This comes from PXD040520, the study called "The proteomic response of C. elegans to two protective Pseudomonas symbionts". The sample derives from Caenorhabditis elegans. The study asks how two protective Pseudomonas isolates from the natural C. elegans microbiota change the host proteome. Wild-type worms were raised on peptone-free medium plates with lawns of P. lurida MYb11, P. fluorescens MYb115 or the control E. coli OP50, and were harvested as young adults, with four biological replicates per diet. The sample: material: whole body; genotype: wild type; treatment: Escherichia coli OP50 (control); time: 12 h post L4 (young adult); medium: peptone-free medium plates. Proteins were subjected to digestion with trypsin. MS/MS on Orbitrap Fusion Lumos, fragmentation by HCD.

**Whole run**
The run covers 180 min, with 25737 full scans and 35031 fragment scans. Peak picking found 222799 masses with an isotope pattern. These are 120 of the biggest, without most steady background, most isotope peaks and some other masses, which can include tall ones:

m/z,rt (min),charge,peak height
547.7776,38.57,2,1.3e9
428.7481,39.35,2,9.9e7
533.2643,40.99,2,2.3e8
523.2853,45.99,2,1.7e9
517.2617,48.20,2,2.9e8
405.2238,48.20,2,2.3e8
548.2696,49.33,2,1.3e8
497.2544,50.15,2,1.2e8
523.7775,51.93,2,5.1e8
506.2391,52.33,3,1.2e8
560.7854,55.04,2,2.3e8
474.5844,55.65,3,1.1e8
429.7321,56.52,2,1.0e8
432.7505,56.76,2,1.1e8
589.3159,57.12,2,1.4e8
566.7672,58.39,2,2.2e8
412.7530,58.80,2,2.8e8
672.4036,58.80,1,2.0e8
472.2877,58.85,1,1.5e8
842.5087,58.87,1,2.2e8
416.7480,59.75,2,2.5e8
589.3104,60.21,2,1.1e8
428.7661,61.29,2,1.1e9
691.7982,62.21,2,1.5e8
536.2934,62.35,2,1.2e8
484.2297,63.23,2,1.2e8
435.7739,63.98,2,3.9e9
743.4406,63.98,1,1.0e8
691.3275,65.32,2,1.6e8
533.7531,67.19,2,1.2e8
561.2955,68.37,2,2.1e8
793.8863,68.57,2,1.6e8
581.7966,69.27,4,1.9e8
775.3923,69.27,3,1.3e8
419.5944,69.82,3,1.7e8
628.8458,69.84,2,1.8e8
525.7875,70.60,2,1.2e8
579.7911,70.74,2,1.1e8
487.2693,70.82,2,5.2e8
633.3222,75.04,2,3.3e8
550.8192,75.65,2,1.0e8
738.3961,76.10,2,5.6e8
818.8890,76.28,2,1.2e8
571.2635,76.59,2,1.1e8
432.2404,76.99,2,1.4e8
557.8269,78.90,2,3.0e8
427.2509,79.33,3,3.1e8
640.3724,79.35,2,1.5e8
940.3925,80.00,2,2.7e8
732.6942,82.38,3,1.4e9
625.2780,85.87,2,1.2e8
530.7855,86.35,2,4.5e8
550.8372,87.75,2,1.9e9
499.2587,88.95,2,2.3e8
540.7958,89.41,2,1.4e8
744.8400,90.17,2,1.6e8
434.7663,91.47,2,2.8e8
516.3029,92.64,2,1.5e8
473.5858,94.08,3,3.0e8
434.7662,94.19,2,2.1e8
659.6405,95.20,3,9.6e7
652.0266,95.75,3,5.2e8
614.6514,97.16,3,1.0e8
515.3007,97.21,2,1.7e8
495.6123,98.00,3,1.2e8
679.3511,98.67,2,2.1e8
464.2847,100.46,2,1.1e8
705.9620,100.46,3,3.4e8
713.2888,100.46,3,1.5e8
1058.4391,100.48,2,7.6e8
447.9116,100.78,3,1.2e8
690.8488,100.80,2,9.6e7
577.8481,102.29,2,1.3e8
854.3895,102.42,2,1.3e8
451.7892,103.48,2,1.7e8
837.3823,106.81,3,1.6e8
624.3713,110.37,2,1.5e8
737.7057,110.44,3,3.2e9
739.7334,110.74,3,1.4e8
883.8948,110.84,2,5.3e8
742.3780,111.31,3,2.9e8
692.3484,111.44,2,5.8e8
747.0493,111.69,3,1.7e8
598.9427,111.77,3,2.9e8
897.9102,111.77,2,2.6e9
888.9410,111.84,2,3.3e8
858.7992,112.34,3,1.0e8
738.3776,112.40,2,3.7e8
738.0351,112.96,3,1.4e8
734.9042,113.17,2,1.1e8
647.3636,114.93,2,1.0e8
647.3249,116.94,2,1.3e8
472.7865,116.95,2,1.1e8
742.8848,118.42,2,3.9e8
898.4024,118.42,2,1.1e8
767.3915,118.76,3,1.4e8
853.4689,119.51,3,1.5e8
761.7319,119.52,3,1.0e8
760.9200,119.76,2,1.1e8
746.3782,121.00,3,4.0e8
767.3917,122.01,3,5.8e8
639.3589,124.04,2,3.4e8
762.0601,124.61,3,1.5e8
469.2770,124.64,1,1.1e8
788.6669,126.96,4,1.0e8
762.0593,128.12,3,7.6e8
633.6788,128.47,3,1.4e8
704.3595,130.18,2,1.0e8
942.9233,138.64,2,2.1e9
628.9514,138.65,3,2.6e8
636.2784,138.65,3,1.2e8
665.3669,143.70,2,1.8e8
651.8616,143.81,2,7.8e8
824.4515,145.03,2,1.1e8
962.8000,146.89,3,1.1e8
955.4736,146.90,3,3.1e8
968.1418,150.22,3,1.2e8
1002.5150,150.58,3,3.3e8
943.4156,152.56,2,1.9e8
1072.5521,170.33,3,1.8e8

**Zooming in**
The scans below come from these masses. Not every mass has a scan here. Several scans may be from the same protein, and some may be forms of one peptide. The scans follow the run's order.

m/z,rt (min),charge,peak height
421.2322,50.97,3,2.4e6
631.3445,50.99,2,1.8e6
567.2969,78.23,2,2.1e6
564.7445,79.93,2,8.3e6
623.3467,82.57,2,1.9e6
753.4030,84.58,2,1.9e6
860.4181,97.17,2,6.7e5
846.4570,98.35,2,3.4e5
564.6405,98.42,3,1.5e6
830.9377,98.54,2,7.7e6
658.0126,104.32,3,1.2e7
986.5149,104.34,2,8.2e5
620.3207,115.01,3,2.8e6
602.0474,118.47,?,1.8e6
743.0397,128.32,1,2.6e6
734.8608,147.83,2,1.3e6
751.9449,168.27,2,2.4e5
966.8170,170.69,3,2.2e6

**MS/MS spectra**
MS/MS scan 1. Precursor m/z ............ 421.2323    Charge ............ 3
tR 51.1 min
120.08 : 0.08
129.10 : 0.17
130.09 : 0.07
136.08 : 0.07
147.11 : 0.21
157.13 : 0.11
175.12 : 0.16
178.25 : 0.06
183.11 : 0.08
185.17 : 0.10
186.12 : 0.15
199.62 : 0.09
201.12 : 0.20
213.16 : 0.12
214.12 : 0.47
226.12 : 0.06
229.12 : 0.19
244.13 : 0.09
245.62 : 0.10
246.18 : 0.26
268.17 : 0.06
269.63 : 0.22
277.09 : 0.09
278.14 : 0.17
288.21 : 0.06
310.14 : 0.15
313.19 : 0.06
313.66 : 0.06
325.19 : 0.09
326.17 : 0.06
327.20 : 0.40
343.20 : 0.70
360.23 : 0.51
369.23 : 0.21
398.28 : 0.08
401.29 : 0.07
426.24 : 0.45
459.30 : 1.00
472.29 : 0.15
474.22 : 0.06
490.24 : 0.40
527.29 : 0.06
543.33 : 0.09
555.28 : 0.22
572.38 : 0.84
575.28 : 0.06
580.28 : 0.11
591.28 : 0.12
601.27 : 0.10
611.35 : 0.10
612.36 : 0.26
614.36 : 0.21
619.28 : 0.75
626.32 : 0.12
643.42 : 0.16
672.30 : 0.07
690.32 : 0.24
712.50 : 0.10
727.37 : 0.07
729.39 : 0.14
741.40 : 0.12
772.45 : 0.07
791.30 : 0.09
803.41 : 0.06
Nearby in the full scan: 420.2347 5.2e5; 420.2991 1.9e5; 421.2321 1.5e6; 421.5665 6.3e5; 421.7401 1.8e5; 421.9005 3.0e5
Interpretation: KDVM(ox)EAIVNVK [99%]
Annotation: y1+ at 147.11; y2+ at 246.18; y3+ at 360.23; y4+ at 459.30; y5+ at 572.38; y6+ at 643.42; b2+ at 244.13; b3+ at 343.20; b4+ at 490.24; b4++ at 245.62; b5+ at 619.28; b5++ at 310.14; b6+ at 690.32; y1-H2O+ at 129.10; y1-NH3+ at 130.09; b2-H2O+ at 226.12; b3-H2O+ at 325.19; b3-NH3+ at 326.17; b4-CH4SO+ at 426.24; b5-CH4SO+ at 555.28; b5-H2O+ at 601.27; b6-CH4SO+ at 626.32; b6-H2O+ at 672.30; a5+ at 591.28; int. IV-CO at 185.17; int. VN-CO at 186.12; int. IV at 213.16; int. VN at 214.12; int. M(ox)E at 277.09; int. VNV at 313.19; int. IVN at 327.20

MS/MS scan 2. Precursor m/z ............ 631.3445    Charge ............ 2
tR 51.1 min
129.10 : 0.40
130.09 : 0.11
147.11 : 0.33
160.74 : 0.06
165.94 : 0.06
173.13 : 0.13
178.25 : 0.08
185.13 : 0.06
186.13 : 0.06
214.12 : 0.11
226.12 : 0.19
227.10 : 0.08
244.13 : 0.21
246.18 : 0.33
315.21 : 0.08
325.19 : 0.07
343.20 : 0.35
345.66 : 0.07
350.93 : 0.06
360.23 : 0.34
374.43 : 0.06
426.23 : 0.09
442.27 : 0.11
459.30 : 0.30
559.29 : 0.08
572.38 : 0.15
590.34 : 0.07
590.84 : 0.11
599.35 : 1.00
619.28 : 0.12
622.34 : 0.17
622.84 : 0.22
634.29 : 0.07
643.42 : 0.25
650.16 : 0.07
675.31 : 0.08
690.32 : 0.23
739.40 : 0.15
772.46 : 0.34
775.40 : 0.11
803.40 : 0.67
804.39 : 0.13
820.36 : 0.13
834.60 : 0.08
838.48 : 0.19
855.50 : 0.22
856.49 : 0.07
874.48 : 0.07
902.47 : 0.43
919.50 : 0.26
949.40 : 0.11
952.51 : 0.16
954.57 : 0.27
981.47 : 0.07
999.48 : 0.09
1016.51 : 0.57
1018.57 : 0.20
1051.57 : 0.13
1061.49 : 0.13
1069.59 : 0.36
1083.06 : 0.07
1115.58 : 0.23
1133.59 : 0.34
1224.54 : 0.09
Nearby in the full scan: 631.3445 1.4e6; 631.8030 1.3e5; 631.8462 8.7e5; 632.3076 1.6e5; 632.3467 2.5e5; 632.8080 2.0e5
Same neutral mass as scan 1, at another charge and at about the same time. Shared peaks include that scan's b5+, b6+, y1+, y2+, y3+, y4+, y5+ and y6+.
Interpretation: KDVM(ox)EAIVNVK [99%]
Annotation: y1+ at 147.11; y2+ at 246.18; y3+ at 360.23; y4+ at 459.30; y5+ at 572.38; y6+ at 643.42; y7+ at 772.46; y8+ at 919.50; y9+ at 1018.57; y10+ at 1133.59; b2+ at 244.13; b3+ at 343.20; b5+ at 619.28; b6+ at 690.32; b6++ at 345.66; b7+ at 803.40; b8+ at 902.47; b9+ at 1016.51; b10+ at 1115.58; y1-H2O+ at 129.10; y1-NH3+ at 130.09; y4-NH3+ at 442.27; y8-CH4SO+ at 855.50; y9-CH4SO+ at 954.57; y10-CH4SO+ at 1069.59; b2-H2O+ at 226.12; b2-NH3+ at 227.10; b3-H2O+ at 325.19; b7-CH4SO+ at 739.40; b8-CH4SO+ at 838.48; b9-NH3+ at 999.48; a3+ at 315.21; a8+ at 874.48; precursor-CH4SO++ at 599.35; precursor-H2O++ at 622.34; precursor-NH3++ at 622.84; int. AI at 185.13; int. VN-CO at 186.13; int. VN at 214.12

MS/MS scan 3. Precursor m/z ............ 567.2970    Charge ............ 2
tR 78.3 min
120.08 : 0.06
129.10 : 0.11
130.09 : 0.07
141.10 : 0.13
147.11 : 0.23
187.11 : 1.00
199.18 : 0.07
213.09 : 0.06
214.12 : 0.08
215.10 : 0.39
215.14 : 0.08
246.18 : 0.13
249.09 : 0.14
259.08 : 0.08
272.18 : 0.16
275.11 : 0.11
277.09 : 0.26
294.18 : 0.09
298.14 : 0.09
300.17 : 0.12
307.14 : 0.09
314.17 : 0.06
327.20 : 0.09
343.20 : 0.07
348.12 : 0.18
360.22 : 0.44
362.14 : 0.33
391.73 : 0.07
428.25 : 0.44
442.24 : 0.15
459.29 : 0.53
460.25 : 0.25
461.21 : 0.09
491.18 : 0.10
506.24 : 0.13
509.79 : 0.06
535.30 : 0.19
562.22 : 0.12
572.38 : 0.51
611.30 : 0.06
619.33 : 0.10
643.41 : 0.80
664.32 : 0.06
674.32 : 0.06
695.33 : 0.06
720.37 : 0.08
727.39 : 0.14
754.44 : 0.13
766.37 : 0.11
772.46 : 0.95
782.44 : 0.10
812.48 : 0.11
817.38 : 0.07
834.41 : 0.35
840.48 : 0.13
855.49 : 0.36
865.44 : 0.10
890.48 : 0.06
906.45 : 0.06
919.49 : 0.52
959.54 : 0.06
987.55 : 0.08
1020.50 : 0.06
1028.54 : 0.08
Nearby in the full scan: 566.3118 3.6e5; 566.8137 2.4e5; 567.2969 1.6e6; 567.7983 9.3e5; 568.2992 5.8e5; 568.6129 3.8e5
Relative to scan 2, this peptide measures about 128.10 Da lighter. Shared peaks include scan 2's y1+, y2+, y3+, y4+, y5+, y6+, y7+ and y8+. Moved by the same mass: that scan's b3+ to 215.10 (b2+ here), b5+ to 491.18 (b4+ here), b6+ to 562.22 (b5+ here).
Interpretation: DVM(ox)EAIVNVK [99%]
Annotation: y1+ at 147.11; y2+ at 246.18; y3+ at 360.22; y4+ at 459.29; y5+ at 572.38; y6+ at 643.41; y7+ at 772.46; y8+ at 919.49; y8++ at 460.25; y9++ at 509.79; b2+ at 215.10; b3+ at 362.14; b4+ at 491.18; b5+ at 562.22; y1-H2O+ at 129.10; y1-NH3+ at 130.09; y3-NH3+ at 343.20; y7-H2O+ at 754.44; y8-CH4SO+ at 855.49; y8-CH4SO++ at 428.25; b3-CH4SO+ at 298.14; b6-CH4SO+ at 611.30; a2+ at 187.11; precursor-CH4SO++ at 535.30; int. VN at 214.12; int. M(ox)E-CO at 249.09; int. M(ox)E-H2O at 259.08; int. M(ox)E at 277.09; int. EAI at 314.17; int. IVN at 327.20; int. M(ox)EA at 348.12; int. M(ox)EAI at 461.21

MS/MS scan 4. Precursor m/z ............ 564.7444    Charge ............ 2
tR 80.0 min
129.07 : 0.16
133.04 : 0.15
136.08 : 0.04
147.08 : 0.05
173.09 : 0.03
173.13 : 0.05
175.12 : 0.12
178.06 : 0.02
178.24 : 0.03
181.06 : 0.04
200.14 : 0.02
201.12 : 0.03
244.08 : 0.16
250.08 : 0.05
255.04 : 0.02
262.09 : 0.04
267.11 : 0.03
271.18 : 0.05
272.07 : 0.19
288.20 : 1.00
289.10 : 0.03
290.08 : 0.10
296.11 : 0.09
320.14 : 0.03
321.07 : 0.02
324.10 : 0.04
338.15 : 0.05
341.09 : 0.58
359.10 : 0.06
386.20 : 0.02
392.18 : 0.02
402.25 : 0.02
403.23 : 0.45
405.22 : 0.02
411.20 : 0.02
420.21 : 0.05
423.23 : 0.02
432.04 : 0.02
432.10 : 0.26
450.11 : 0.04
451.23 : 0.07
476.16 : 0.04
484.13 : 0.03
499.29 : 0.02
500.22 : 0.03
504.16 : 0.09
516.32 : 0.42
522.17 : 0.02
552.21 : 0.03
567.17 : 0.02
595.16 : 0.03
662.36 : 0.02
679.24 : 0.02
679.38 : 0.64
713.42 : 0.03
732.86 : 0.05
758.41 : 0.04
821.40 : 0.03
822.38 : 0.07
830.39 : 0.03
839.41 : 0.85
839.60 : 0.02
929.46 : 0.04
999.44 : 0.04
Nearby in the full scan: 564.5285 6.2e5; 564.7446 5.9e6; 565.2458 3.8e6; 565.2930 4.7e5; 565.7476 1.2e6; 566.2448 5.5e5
Interpretation: EC(cam)C(cam)YIDLR [99%]
Annotation: y1+ at 175.12; y2+ at 288.20; y3+ at 403.23; y4+ at 516.32; y5+ at 679.38; y6+ at 839.41; y6++ at 420.21; y7+ at 999.44; y7++ at 500.22; b2+ at 290.08; b3+ at 450.11; y2-NH3+ at 271.18; y3-NH3+ at 386.20; y4-NH3+ at 499.29; y5-NH3+ at 662.36; y6-H2O+ at 821.40; y6-NH3+ at 822.38; y6-H2O++ at 411.20; b2-H2O+ at 272.07; b3-H2O+ at 432.10; b4-H2O+ at 595.16; a2+ at 262.09; int. C(cam)Y-CO at 296.11; int. C(cam)C(cam) at 321.07; int. C(cam)Y at 324.10; int. YID at 392.18; int. C(cam)C(cam)Y at 484.13; int. C(cam)YID at 552.21; immonium C(cam) at 133.04; immonium Y at 136.08

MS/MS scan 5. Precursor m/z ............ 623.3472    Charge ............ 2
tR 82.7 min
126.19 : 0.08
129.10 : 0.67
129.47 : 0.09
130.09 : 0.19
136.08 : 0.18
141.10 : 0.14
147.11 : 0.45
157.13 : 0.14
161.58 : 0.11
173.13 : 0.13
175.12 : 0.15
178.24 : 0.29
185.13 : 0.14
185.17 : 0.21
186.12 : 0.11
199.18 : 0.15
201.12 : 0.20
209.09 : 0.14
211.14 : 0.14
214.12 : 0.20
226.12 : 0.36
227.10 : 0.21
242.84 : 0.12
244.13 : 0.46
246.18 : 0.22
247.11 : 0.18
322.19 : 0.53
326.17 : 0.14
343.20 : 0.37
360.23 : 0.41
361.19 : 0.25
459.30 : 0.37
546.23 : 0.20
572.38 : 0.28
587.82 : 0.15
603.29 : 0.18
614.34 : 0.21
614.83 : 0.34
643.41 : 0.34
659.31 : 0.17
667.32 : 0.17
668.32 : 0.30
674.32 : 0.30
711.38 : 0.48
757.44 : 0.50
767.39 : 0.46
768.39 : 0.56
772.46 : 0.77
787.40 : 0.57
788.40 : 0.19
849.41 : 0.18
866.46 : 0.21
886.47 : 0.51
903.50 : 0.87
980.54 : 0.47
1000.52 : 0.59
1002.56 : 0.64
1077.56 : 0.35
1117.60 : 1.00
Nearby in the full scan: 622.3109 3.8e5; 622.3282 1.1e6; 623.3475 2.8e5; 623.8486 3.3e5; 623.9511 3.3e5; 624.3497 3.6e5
Against scan 2, this peptide measures about 15.99 Da lighter. Recurring here: that scan's b3+, y1+, y2+, y3+, y4+, y5+, y6+ and y7+. Shifted by that mass: that scan's b5+ to 603.29, b6+ to 674.32, b7+ to 787.40, b8+ to 886.47, b9+ to 1000.52.
Interpretation: KDVMEAIVNVK [99%]
Annotation: y1+ at 147.11; y2+ at 246.18; y3+ at 360.23; y4+ at 459.30; y5+ at 572.38; y6+ at 643.41; y7+ at 772.46; y8+ at 903.50; y9+ at 1002.56; y10+ at 1117.60; b2+ at 244.13; b3+ at 343.20; b5+ at 603.29; b6+ at 674.32; b7+ at 787.40; b8+ at 886.47; b9+ at 1000.52; y1-H2O+ at 129.10; y1-NH3+ at 130.09; b2-H2O+ at 226.12; b2-NH3+ at 227.10; b3-NH3+ at 326.17; precursor-H2O++ at 614.34; precursor-NH3++ at 614.83; int. AI-CO at 157.13; int. AI at 185.13; int. VN-CO at 186.12; int. VN at 214.12

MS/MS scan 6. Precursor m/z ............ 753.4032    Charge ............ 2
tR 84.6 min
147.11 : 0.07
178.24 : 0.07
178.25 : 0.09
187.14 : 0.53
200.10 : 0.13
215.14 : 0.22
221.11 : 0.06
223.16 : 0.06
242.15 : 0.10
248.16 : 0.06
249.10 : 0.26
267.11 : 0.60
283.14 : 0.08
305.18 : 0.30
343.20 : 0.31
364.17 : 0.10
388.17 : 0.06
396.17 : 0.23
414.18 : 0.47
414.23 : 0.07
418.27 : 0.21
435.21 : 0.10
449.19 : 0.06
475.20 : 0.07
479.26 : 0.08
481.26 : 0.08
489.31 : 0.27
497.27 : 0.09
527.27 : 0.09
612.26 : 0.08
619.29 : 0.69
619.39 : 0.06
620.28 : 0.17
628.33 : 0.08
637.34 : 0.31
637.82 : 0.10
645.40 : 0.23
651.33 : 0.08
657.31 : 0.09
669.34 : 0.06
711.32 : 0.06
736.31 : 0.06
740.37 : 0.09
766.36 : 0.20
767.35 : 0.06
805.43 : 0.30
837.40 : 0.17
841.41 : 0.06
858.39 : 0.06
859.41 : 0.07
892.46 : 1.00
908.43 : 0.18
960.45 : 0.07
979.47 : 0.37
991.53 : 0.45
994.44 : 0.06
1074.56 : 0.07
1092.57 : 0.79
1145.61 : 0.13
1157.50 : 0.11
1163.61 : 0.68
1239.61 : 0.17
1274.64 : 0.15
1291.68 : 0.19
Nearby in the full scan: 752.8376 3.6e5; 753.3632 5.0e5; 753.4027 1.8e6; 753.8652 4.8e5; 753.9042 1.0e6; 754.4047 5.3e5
Interpretation: TLQATVSC(cam)GVAIGTK [99%]
Annotation: y1+ at 147.11; y2+ at 248.16; y3+ at 305.18; y4+ at 418.27; y5+ at 489.31; y7+ at 645.40; y8+ at 805.43; y9+ at 892.46; y10+ at 991.53; y12+ at 1163.61; y13+ at 1291.68; b2+ at 215.14; b3+ at 343.20; b4+ at 414.23; y11-H2O+ at 1074.56; y12-H2O+ at 1145.61; y13-NH3+ at 1274.64; y13-H2O++ at 637.34; y13-NH3++ at 637.82; b5-H2O+ at 497.27; a2+ at 187.14; int. QA at 200.10; int. LQ at 242.15; int. C(cam)GVA at 388.17

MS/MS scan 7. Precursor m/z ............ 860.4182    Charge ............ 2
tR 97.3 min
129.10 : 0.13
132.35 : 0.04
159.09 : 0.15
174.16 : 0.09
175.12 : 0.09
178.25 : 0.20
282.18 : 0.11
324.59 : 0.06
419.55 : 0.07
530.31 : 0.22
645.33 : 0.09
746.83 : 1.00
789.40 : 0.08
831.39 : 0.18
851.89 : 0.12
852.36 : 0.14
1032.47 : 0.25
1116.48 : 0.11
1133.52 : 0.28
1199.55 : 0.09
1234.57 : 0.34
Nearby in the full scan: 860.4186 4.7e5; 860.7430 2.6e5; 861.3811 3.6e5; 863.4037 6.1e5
Interpretation: ISVWTTNSADDGANLR [90%]
Annotation: y1+ at 175.12; y5+ at 530.31; y6+ at 645.33; y8+ at 831.39; y10+ at 1032.47; y11+ at 1133.52; y12+ at 1234.57; b3-H2O+ at 282.18; immonium W at 159.09

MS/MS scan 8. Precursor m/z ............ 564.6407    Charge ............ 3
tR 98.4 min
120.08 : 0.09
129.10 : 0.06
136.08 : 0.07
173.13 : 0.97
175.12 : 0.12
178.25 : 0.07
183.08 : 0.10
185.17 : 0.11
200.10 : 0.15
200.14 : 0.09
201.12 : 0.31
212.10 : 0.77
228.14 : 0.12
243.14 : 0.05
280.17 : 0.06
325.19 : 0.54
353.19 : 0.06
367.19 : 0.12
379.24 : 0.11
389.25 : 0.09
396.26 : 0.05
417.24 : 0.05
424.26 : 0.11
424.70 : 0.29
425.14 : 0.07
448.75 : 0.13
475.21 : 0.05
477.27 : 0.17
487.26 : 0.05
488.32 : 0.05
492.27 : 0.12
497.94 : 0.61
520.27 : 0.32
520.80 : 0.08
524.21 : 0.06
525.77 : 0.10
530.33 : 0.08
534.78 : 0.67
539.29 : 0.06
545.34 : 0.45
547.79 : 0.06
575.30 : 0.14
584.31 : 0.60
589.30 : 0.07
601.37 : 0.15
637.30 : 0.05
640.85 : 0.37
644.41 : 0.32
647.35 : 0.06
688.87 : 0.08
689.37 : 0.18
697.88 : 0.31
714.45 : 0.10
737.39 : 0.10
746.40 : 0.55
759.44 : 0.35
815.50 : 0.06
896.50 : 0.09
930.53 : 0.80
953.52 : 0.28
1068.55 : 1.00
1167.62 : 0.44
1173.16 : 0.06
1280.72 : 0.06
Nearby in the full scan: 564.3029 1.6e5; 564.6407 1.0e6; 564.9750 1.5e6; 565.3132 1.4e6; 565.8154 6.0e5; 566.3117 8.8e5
Interpretation: TVPNIVN(deam)GHDVGVLTR [99%]
Annotation: y1+ at 175.12; y3+ at 389.25; y4+ at 488.32; y5+ at 545.34; y6+ at 644.41; y7+ at 759.44; y8+ at 896.50; y8++ at 448.75; y9+ at 953.52; y9++ at 477.27; y10+ at 1068.55; y10++ at 534.78; y11+ at 1167.62; y11++ at 584.31; y12++ at 640.85; y13++ at 697.88; y14++ at 746.40; y14+++ at 497.94; b2+ at 201.12; y10-H2O++ at 525.77; y11-H2O++ at 575.30; y13-H2O++ at 688.87; y13-NH3++ at 689.37; b3-H2O+ at 280.17; a2+ at 173.13; int. NI-CO at 200.14; int. PN at 212.10; int. NI at 228.14; int. PNI at 325.19; int. VPNI at 424.26; int. N(deam)GHD at 425.14; int. PNIVN(deam) at 539.29

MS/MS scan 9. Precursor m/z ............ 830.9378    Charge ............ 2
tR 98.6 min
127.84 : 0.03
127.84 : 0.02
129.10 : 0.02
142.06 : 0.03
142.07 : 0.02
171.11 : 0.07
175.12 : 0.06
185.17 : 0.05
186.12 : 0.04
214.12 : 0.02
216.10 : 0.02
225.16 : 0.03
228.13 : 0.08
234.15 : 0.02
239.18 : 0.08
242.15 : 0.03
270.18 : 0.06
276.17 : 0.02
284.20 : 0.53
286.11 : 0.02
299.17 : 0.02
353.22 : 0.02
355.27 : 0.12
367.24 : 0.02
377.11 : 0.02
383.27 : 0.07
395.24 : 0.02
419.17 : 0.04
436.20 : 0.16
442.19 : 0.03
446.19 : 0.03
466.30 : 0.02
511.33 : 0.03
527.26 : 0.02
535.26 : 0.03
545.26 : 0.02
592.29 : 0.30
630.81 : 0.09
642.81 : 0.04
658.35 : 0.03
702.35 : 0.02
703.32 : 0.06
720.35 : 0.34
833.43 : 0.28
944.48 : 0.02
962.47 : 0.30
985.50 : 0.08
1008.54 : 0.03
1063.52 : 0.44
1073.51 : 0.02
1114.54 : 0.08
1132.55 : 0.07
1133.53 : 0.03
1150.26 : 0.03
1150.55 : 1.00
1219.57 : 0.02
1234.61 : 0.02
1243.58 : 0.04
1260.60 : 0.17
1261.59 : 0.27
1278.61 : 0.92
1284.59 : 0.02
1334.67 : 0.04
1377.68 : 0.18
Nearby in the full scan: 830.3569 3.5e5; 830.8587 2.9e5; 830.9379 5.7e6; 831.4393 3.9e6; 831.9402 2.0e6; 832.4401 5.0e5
Interpretation: LGLVQSTEIQGVC(cam)TR [99%]
Annotation: y1+ at 175.12; y2+ at 276.17; y3+ at 436.20; y4+ at 535.26; y5+ at 592.29; y6+ at 720.35; y7+ at 833.43; y8+ at 962.47; y9+ at 1063.52; y10+ at 1150.55; y11+ at 1278.61; y12+ at 1377.68; b2+ at 171.11; b3+ at 284.20; b4+ at 383.27; b5+ at 511.33; y3-NH3+ at 419.17; y6-NH3+ at 703.32; y10-H2O+ at 1132.55; y10-NH3+ at 1133.53; y11-H2O+ at 1260.60; y11-NH3+ at 1261.59; y11-H2O++ at 630.81; a4+ at 355.27; int. QS at 216.10; int. VQ at 228.13; int. IQ at 242.15; int. GLV at 270.18; int. IQG at 299.17; int. QSTE at 446.19

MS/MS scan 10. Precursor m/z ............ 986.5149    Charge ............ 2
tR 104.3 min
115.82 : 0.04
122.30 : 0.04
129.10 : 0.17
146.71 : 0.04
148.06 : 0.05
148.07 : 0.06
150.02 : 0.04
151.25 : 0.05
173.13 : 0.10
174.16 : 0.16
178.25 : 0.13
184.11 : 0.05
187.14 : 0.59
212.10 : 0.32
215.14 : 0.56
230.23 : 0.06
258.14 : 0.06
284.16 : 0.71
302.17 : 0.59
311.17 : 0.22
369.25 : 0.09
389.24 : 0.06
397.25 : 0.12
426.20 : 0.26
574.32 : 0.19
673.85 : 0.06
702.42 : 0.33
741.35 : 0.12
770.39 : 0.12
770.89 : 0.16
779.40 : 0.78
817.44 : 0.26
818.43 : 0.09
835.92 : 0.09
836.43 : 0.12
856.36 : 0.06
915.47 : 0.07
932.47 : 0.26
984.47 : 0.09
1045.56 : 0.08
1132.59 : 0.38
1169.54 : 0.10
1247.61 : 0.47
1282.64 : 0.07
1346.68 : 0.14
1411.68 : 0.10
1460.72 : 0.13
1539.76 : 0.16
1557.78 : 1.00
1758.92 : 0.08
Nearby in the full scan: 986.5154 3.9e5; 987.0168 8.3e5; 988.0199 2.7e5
Interpretation: TISLPNVDSIDDKGQLEK [99%]
Annotation: y3+ at 389.24; y5+ at 574.32; y6+ at 702.42; y7+ at 817.44; y8+ at 932.47; y9+ at 1045.56; y10+ at 1132.59; y11+ at 1247.61; y12+ at 1346.68; y12++ at 673.85; y13+ at 1460.72; y14+ at 1557.78; y14++ at 779.40; b2+ at 215.14; b3+ at 302.17; y1-H2O+ at 129.10; y2-H2O+ at 258.14; y14-H2O+ at 1539.76; y14-H2O++ at 770.39; b3-H2O+ at 284.16; b4-H2O+ at 397.25; a2+ at 187.14; int. PN-CO at 184.11; int. PN at 212.10; int. PNV at 311.17; int. PNVD at 426.20; y14-H2O++ isotope at 770.89

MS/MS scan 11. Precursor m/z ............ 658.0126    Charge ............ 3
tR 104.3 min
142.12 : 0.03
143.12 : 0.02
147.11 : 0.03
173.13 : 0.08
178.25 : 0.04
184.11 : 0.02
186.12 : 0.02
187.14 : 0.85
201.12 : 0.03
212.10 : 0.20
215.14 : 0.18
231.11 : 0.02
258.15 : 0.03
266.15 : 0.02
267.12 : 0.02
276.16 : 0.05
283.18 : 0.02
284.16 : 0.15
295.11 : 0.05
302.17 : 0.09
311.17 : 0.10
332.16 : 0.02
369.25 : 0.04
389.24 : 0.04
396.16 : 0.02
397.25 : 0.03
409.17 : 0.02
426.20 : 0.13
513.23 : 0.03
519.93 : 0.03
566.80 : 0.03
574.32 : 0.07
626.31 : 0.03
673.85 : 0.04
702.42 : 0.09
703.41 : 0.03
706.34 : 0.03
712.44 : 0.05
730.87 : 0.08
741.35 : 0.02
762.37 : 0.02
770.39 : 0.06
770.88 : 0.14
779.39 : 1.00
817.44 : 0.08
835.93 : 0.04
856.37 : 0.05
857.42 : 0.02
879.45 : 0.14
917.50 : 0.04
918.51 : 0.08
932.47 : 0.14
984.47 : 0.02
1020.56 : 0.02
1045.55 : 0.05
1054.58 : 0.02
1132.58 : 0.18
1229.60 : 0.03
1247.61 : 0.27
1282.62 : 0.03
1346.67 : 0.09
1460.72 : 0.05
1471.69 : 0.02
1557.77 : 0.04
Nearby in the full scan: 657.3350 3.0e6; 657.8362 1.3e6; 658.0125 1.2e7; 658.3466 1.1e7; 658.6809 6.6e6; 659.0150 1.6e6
The same neutral mass as scan 10, in a different charge state and at about the same time. The peaks in common include that scan's y9+, y10+, y11+, y12+, y12++, y13+, y14+ and y14++.
Interpretation: TISLPNVDSIDDKGQLEK [99%]
Annotation: y1+ at 147.11; y2+ at 276.16; y3+ at 389.24; y5+ at 574.32; y6+ at 702.42; y7+ at 817.44; y8+ at 932.47; y9+ at 1045.55; y10+ at 1132.58; y10++ at 566.80; y11+ at 1247.61; y12+ at 1346.67; y12++ at 673.85; y13+ at 1460.72; y13++ at 730.87; y14+ at 1557.77; y14++ at 779.39; y15++ at 835.93; y16++ at 879.45; b2+ at 215.14; b3+ at 302.17; y2-H2O+ at 258.15; y11-H2O+ at 1229.60; y14-H2O++ at 770.39; y14-NH3++ at 770.88; b3-H2O+ at 284.16; b4-H2O+ at 397.25; a2+ at 187.14; int. IS-CO at 173.13; int. PN-CO at 184.11; int. KG at 186.12; int. IS at 201.12; int. PN at 212.10; int. PNV at 311.17; int. PNVD at 426.20; int. PNVDS at 513.23; int. PNVDSI at 626.31

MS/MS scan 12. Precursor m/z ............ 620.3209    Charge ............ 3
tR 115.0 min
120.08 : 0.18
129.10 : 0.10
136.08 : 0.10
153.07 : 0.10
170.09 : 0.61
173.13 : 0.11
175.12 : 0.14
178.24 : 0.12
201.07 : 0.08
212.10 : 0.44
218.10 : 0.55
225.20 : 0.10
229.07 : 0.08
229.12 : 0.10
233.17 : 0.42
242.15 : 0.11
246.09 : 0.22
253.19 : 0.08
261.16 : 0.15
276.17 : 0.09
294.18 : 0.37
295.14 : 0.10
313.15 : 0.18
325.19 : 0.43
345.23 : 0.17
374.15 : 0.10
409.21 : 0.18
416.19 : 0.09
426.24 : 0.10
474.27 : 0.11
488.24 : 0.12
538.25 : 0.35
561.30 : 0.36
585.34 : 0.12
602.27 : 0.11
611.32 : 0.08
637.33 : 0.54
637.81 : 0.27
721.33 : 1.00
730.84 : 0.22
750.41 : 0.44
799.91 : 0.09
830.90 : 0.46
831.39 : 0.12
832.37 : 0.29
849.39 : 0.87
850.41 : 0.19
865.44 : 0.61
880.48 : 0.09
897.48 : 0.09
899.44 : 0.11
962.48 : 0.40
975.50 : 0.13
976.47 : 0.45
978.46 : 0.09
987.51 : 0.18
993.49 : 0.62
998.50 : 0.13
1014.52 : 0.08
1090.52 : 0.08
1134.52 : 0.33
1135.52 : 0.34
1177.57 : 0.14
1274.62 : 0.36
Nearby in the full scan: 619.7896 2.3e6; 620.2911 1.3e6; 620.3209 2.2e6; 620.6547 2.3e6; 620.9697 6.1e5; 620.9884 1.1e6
Interpretation: LFPNLPSQIQC(cam)SEAVR [99%]
Annotation: y1+ at 175.12; y3+ at 345.23; y4+ at 474.27; y5+ at 561.30; y6+ at 721.33; y7+ at 849.39; y8+ at 962.48; y9+ at 1090.52; y10+ at 1177.57; y11+ at 1274.62; y11++ at 637.81; y14++ at 799.91; b2+ at 261.16; b5+ at 585.34; b8+ at 897.48; y7-H2O+ at 831.39; y7-NH3+ at 832.37; y7-H2O++ at 416.19; a2+ at 233.17; int. PSQ-H2O at 295.14; int. PSQ at 313.15; int. PNL at 325.19; int. LPSQ at 426.24; int. PNLPSQ at 637.33; immonium F at 120.08
Probable co-eluting peptide: NMQDLVEDFK, 2+, precursor 619.79. Ions: b2+ at 246.09; y2+ at 294.18; b3+ at 374.15; y3+ at 409.21; y4+ at 538.25; y7+ at 865.44; y8+ at 993.49

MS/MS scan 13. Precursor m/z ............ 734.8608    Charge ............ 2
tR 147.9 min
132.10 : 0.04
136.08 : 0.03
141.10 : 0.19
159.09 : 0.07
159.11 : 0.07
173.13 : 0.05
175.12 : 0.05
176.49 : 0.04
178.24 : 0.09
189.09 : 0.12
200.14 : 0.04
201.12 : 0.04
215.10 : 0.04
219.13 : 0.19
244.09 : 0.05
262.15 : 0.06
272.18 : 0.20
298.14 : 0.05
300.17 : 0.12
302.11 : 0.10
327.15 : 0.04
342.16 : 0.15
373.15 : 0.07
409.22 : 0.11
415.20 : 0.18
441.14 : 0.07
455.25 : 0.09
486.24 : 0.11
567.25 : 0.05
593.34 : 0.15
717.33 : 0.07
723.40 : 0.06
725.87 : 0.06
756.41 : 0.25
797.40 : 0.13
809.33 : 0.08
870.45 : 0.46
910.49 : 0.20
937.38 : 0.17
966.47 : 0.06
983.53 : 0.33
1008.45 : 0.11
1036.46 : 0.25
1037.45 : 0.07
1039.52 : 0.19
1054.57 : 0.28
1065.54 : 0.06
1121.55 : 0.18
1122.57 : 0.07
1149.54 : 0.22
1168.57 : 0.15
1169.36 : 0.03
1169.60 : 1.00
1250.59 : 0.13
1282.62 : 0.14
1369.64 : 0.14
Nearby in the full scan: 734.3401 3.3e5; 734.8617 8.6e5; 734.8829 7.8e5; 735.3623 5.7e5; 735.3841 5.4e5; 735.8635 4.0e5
Interpretation: VSNEELDQVITSL plus a sodium ion in place of a proton (+21.982 Da), site not determined [90%]
Annotation: y1+ at 132.10; y2+ at 219.13; y7+ at 797.40; y8+ at 910.49; y9+ at 1039.52; y10+ at 1168.57; y11+ at 1282.62; y12+ at 1369.64; b7+ at 809.33; b8+ at 937.38; b9+ at 1036.46; b10+ at 1149.54; b11+ at 1250.59; y2-H2O+ at 201.12; a2+ at 159.11; a10+ at 1121.55

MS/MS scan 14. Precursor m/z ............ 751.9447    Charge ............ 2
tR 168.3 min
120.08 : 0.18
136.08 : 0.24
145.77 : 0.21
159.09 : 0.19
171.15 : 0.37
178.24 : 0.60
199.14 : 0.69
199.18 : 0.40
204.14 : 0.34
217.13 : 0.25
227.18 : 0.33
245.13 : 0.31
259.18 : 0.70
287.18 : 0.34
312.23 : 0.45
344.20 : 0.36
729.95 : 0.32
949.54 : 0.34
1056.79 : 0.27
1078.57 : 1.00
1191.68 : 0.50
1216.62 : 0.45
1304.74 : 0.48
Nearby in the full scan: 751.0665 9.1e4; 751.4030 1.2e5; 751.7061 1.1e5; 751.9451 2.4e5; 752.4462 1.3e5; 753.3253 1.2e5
Interpretation: VVLLEYLNELLGK [90%]
Annotation: y2+ at 204.14; y8+ at 949.54; y9+ at 1078.57; y10+ at 1191.68; y11+ at 1304.74; b2+ at 199.14; b3+ at 312.23; a2+ at 171.15; int. LL-CO at 199.18; int. LL at 227.18; immonium Y at 136.08

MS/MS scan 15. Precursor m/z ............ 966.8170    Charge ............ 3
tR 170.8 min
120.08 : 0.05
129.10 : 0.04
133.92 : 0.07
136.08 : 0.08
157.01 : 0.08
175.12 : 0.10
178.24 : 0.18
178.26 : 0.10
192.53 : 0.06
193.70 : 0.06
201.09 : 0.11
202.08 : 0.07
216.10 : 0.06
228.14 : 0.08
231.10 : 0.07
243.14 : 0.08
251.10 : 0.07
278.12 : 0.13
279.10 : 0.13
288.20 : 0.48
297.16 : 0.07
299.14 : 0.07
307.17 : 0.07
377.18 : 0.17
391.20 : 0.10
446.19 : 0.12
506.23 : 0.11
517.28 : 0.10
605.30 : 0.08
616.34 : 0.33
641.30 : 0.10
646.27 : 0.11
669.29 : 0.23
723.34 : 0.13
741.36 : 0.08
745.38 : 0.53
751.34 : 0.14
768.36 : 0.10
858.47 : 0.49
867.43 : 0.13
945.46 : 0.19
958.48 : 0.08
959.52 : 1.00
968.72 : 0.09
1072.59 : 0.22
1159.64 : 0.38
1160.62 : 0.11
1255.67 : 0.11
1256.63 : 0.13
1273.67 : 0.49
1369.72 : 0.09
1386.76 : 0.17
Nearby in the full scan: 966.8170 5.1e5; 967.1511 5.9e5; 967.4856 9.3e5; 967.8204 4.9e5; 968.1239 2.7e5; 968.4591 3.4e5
Interpretation: YDINYVVSQTEAEINSLTIEVNDLR [99%]
Annotation: y1+ at 175.12; y2+ at 288.20; y4+ at 517.28; y5+ at 616.34; y6+ at 745.38; y7+ at 858.47; y8+ at 959.52; y9+ at 1072.59; y10+ at 1159.64; y11+ at 1273.67; y12+ at 1386.76; b2+ at 279.10; b4+ at 506.23; b5+ at 669.29; b6+ at 768.36; b7+ at 867.43; y11-H2O+ at 1255.67; y12-NH3+ at 1369.72; b6-NH3+ at 751.34; a2+ at 251.10; a5+ at 641.30; int. EA at 201.09; int. NS at 202.08; int. SQ at 216.10; int. IN at 228.14; int. TE at 231.10; int. EI at 243.14; int. NY at 278.12; int. NYV at 377.18; int. INY at 391.20; int. SQTE at 446.19; immonium Y at 136.08

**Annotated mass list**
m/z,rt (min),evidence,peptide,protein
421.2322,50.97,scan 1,KDVM(ox)EAIVNVK,unc-27
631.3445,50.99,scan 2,KDVM(ox)EAIVNVK,unc-27
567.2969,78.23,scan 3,DVM(ox)EAIVNVK,unc-27
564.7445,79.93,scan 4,EC(cam)C(cam)YIDLR,CC domain-containing protein (A0A7R9SVJ0)
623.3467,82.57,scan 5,KDVMEAIVNVK,unc-27
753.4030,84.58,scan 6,TLQATVSC(cam)GVAIGTK,CC domain-containing protein (A0A7R9SVJ0)
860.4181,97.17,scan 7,ISVWTTNSADDGANLR,ife-2
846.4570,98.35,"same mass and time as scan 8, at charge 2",TVPNIVN(deam)GHDVGVLTR,pho-1
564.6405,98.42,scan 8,TVPNIVN(deam)GHDVGVLTR,pho-1
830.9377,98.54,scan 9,LGLVQSTEIQGVC(cam)TR,CC domain-containing protein (A0A7R9SVJ0)
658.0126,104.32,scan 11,TISLPNVDSIDDKGQLEK,unc-27
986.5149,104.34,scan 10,TISLPNVDSIDDKGQLEK,unc-27
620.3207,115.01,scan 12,LFPNLPSQIQC(cam)SEAVR,CC domain-containing protein (A0A7R9SVJ0)
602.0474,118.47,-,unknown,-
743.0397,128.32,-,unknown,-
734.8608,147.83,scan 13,VSNEELDQVITSL with a sodium ion in place of a proton (+21.982 Da) (unlocalised),pas-5
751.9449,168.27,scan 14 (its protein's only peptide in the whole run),VVLLEYLNELLGK,cls-2 (rests on one peptide)
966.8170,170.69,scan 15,YDINYVVSQTEAEINSLTIEVNDLR,unc-27

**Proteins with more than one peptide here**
- Scans 1, 2, 3, 5, 10, 11 and 15: 4 peptides of Troponin I 2 (unc-27, Q9GYF1). These scans cover residues 80-97, 114-138 and 179-189 of its 242 residues.
- Scans 4, 6, 9 and 12: 4 peptides of CC domain-containing protein (CELE_Y51H7C.13, A0A7R9SVJ0). These scans cover residues 250-272 and 296-326 of its 393 residues.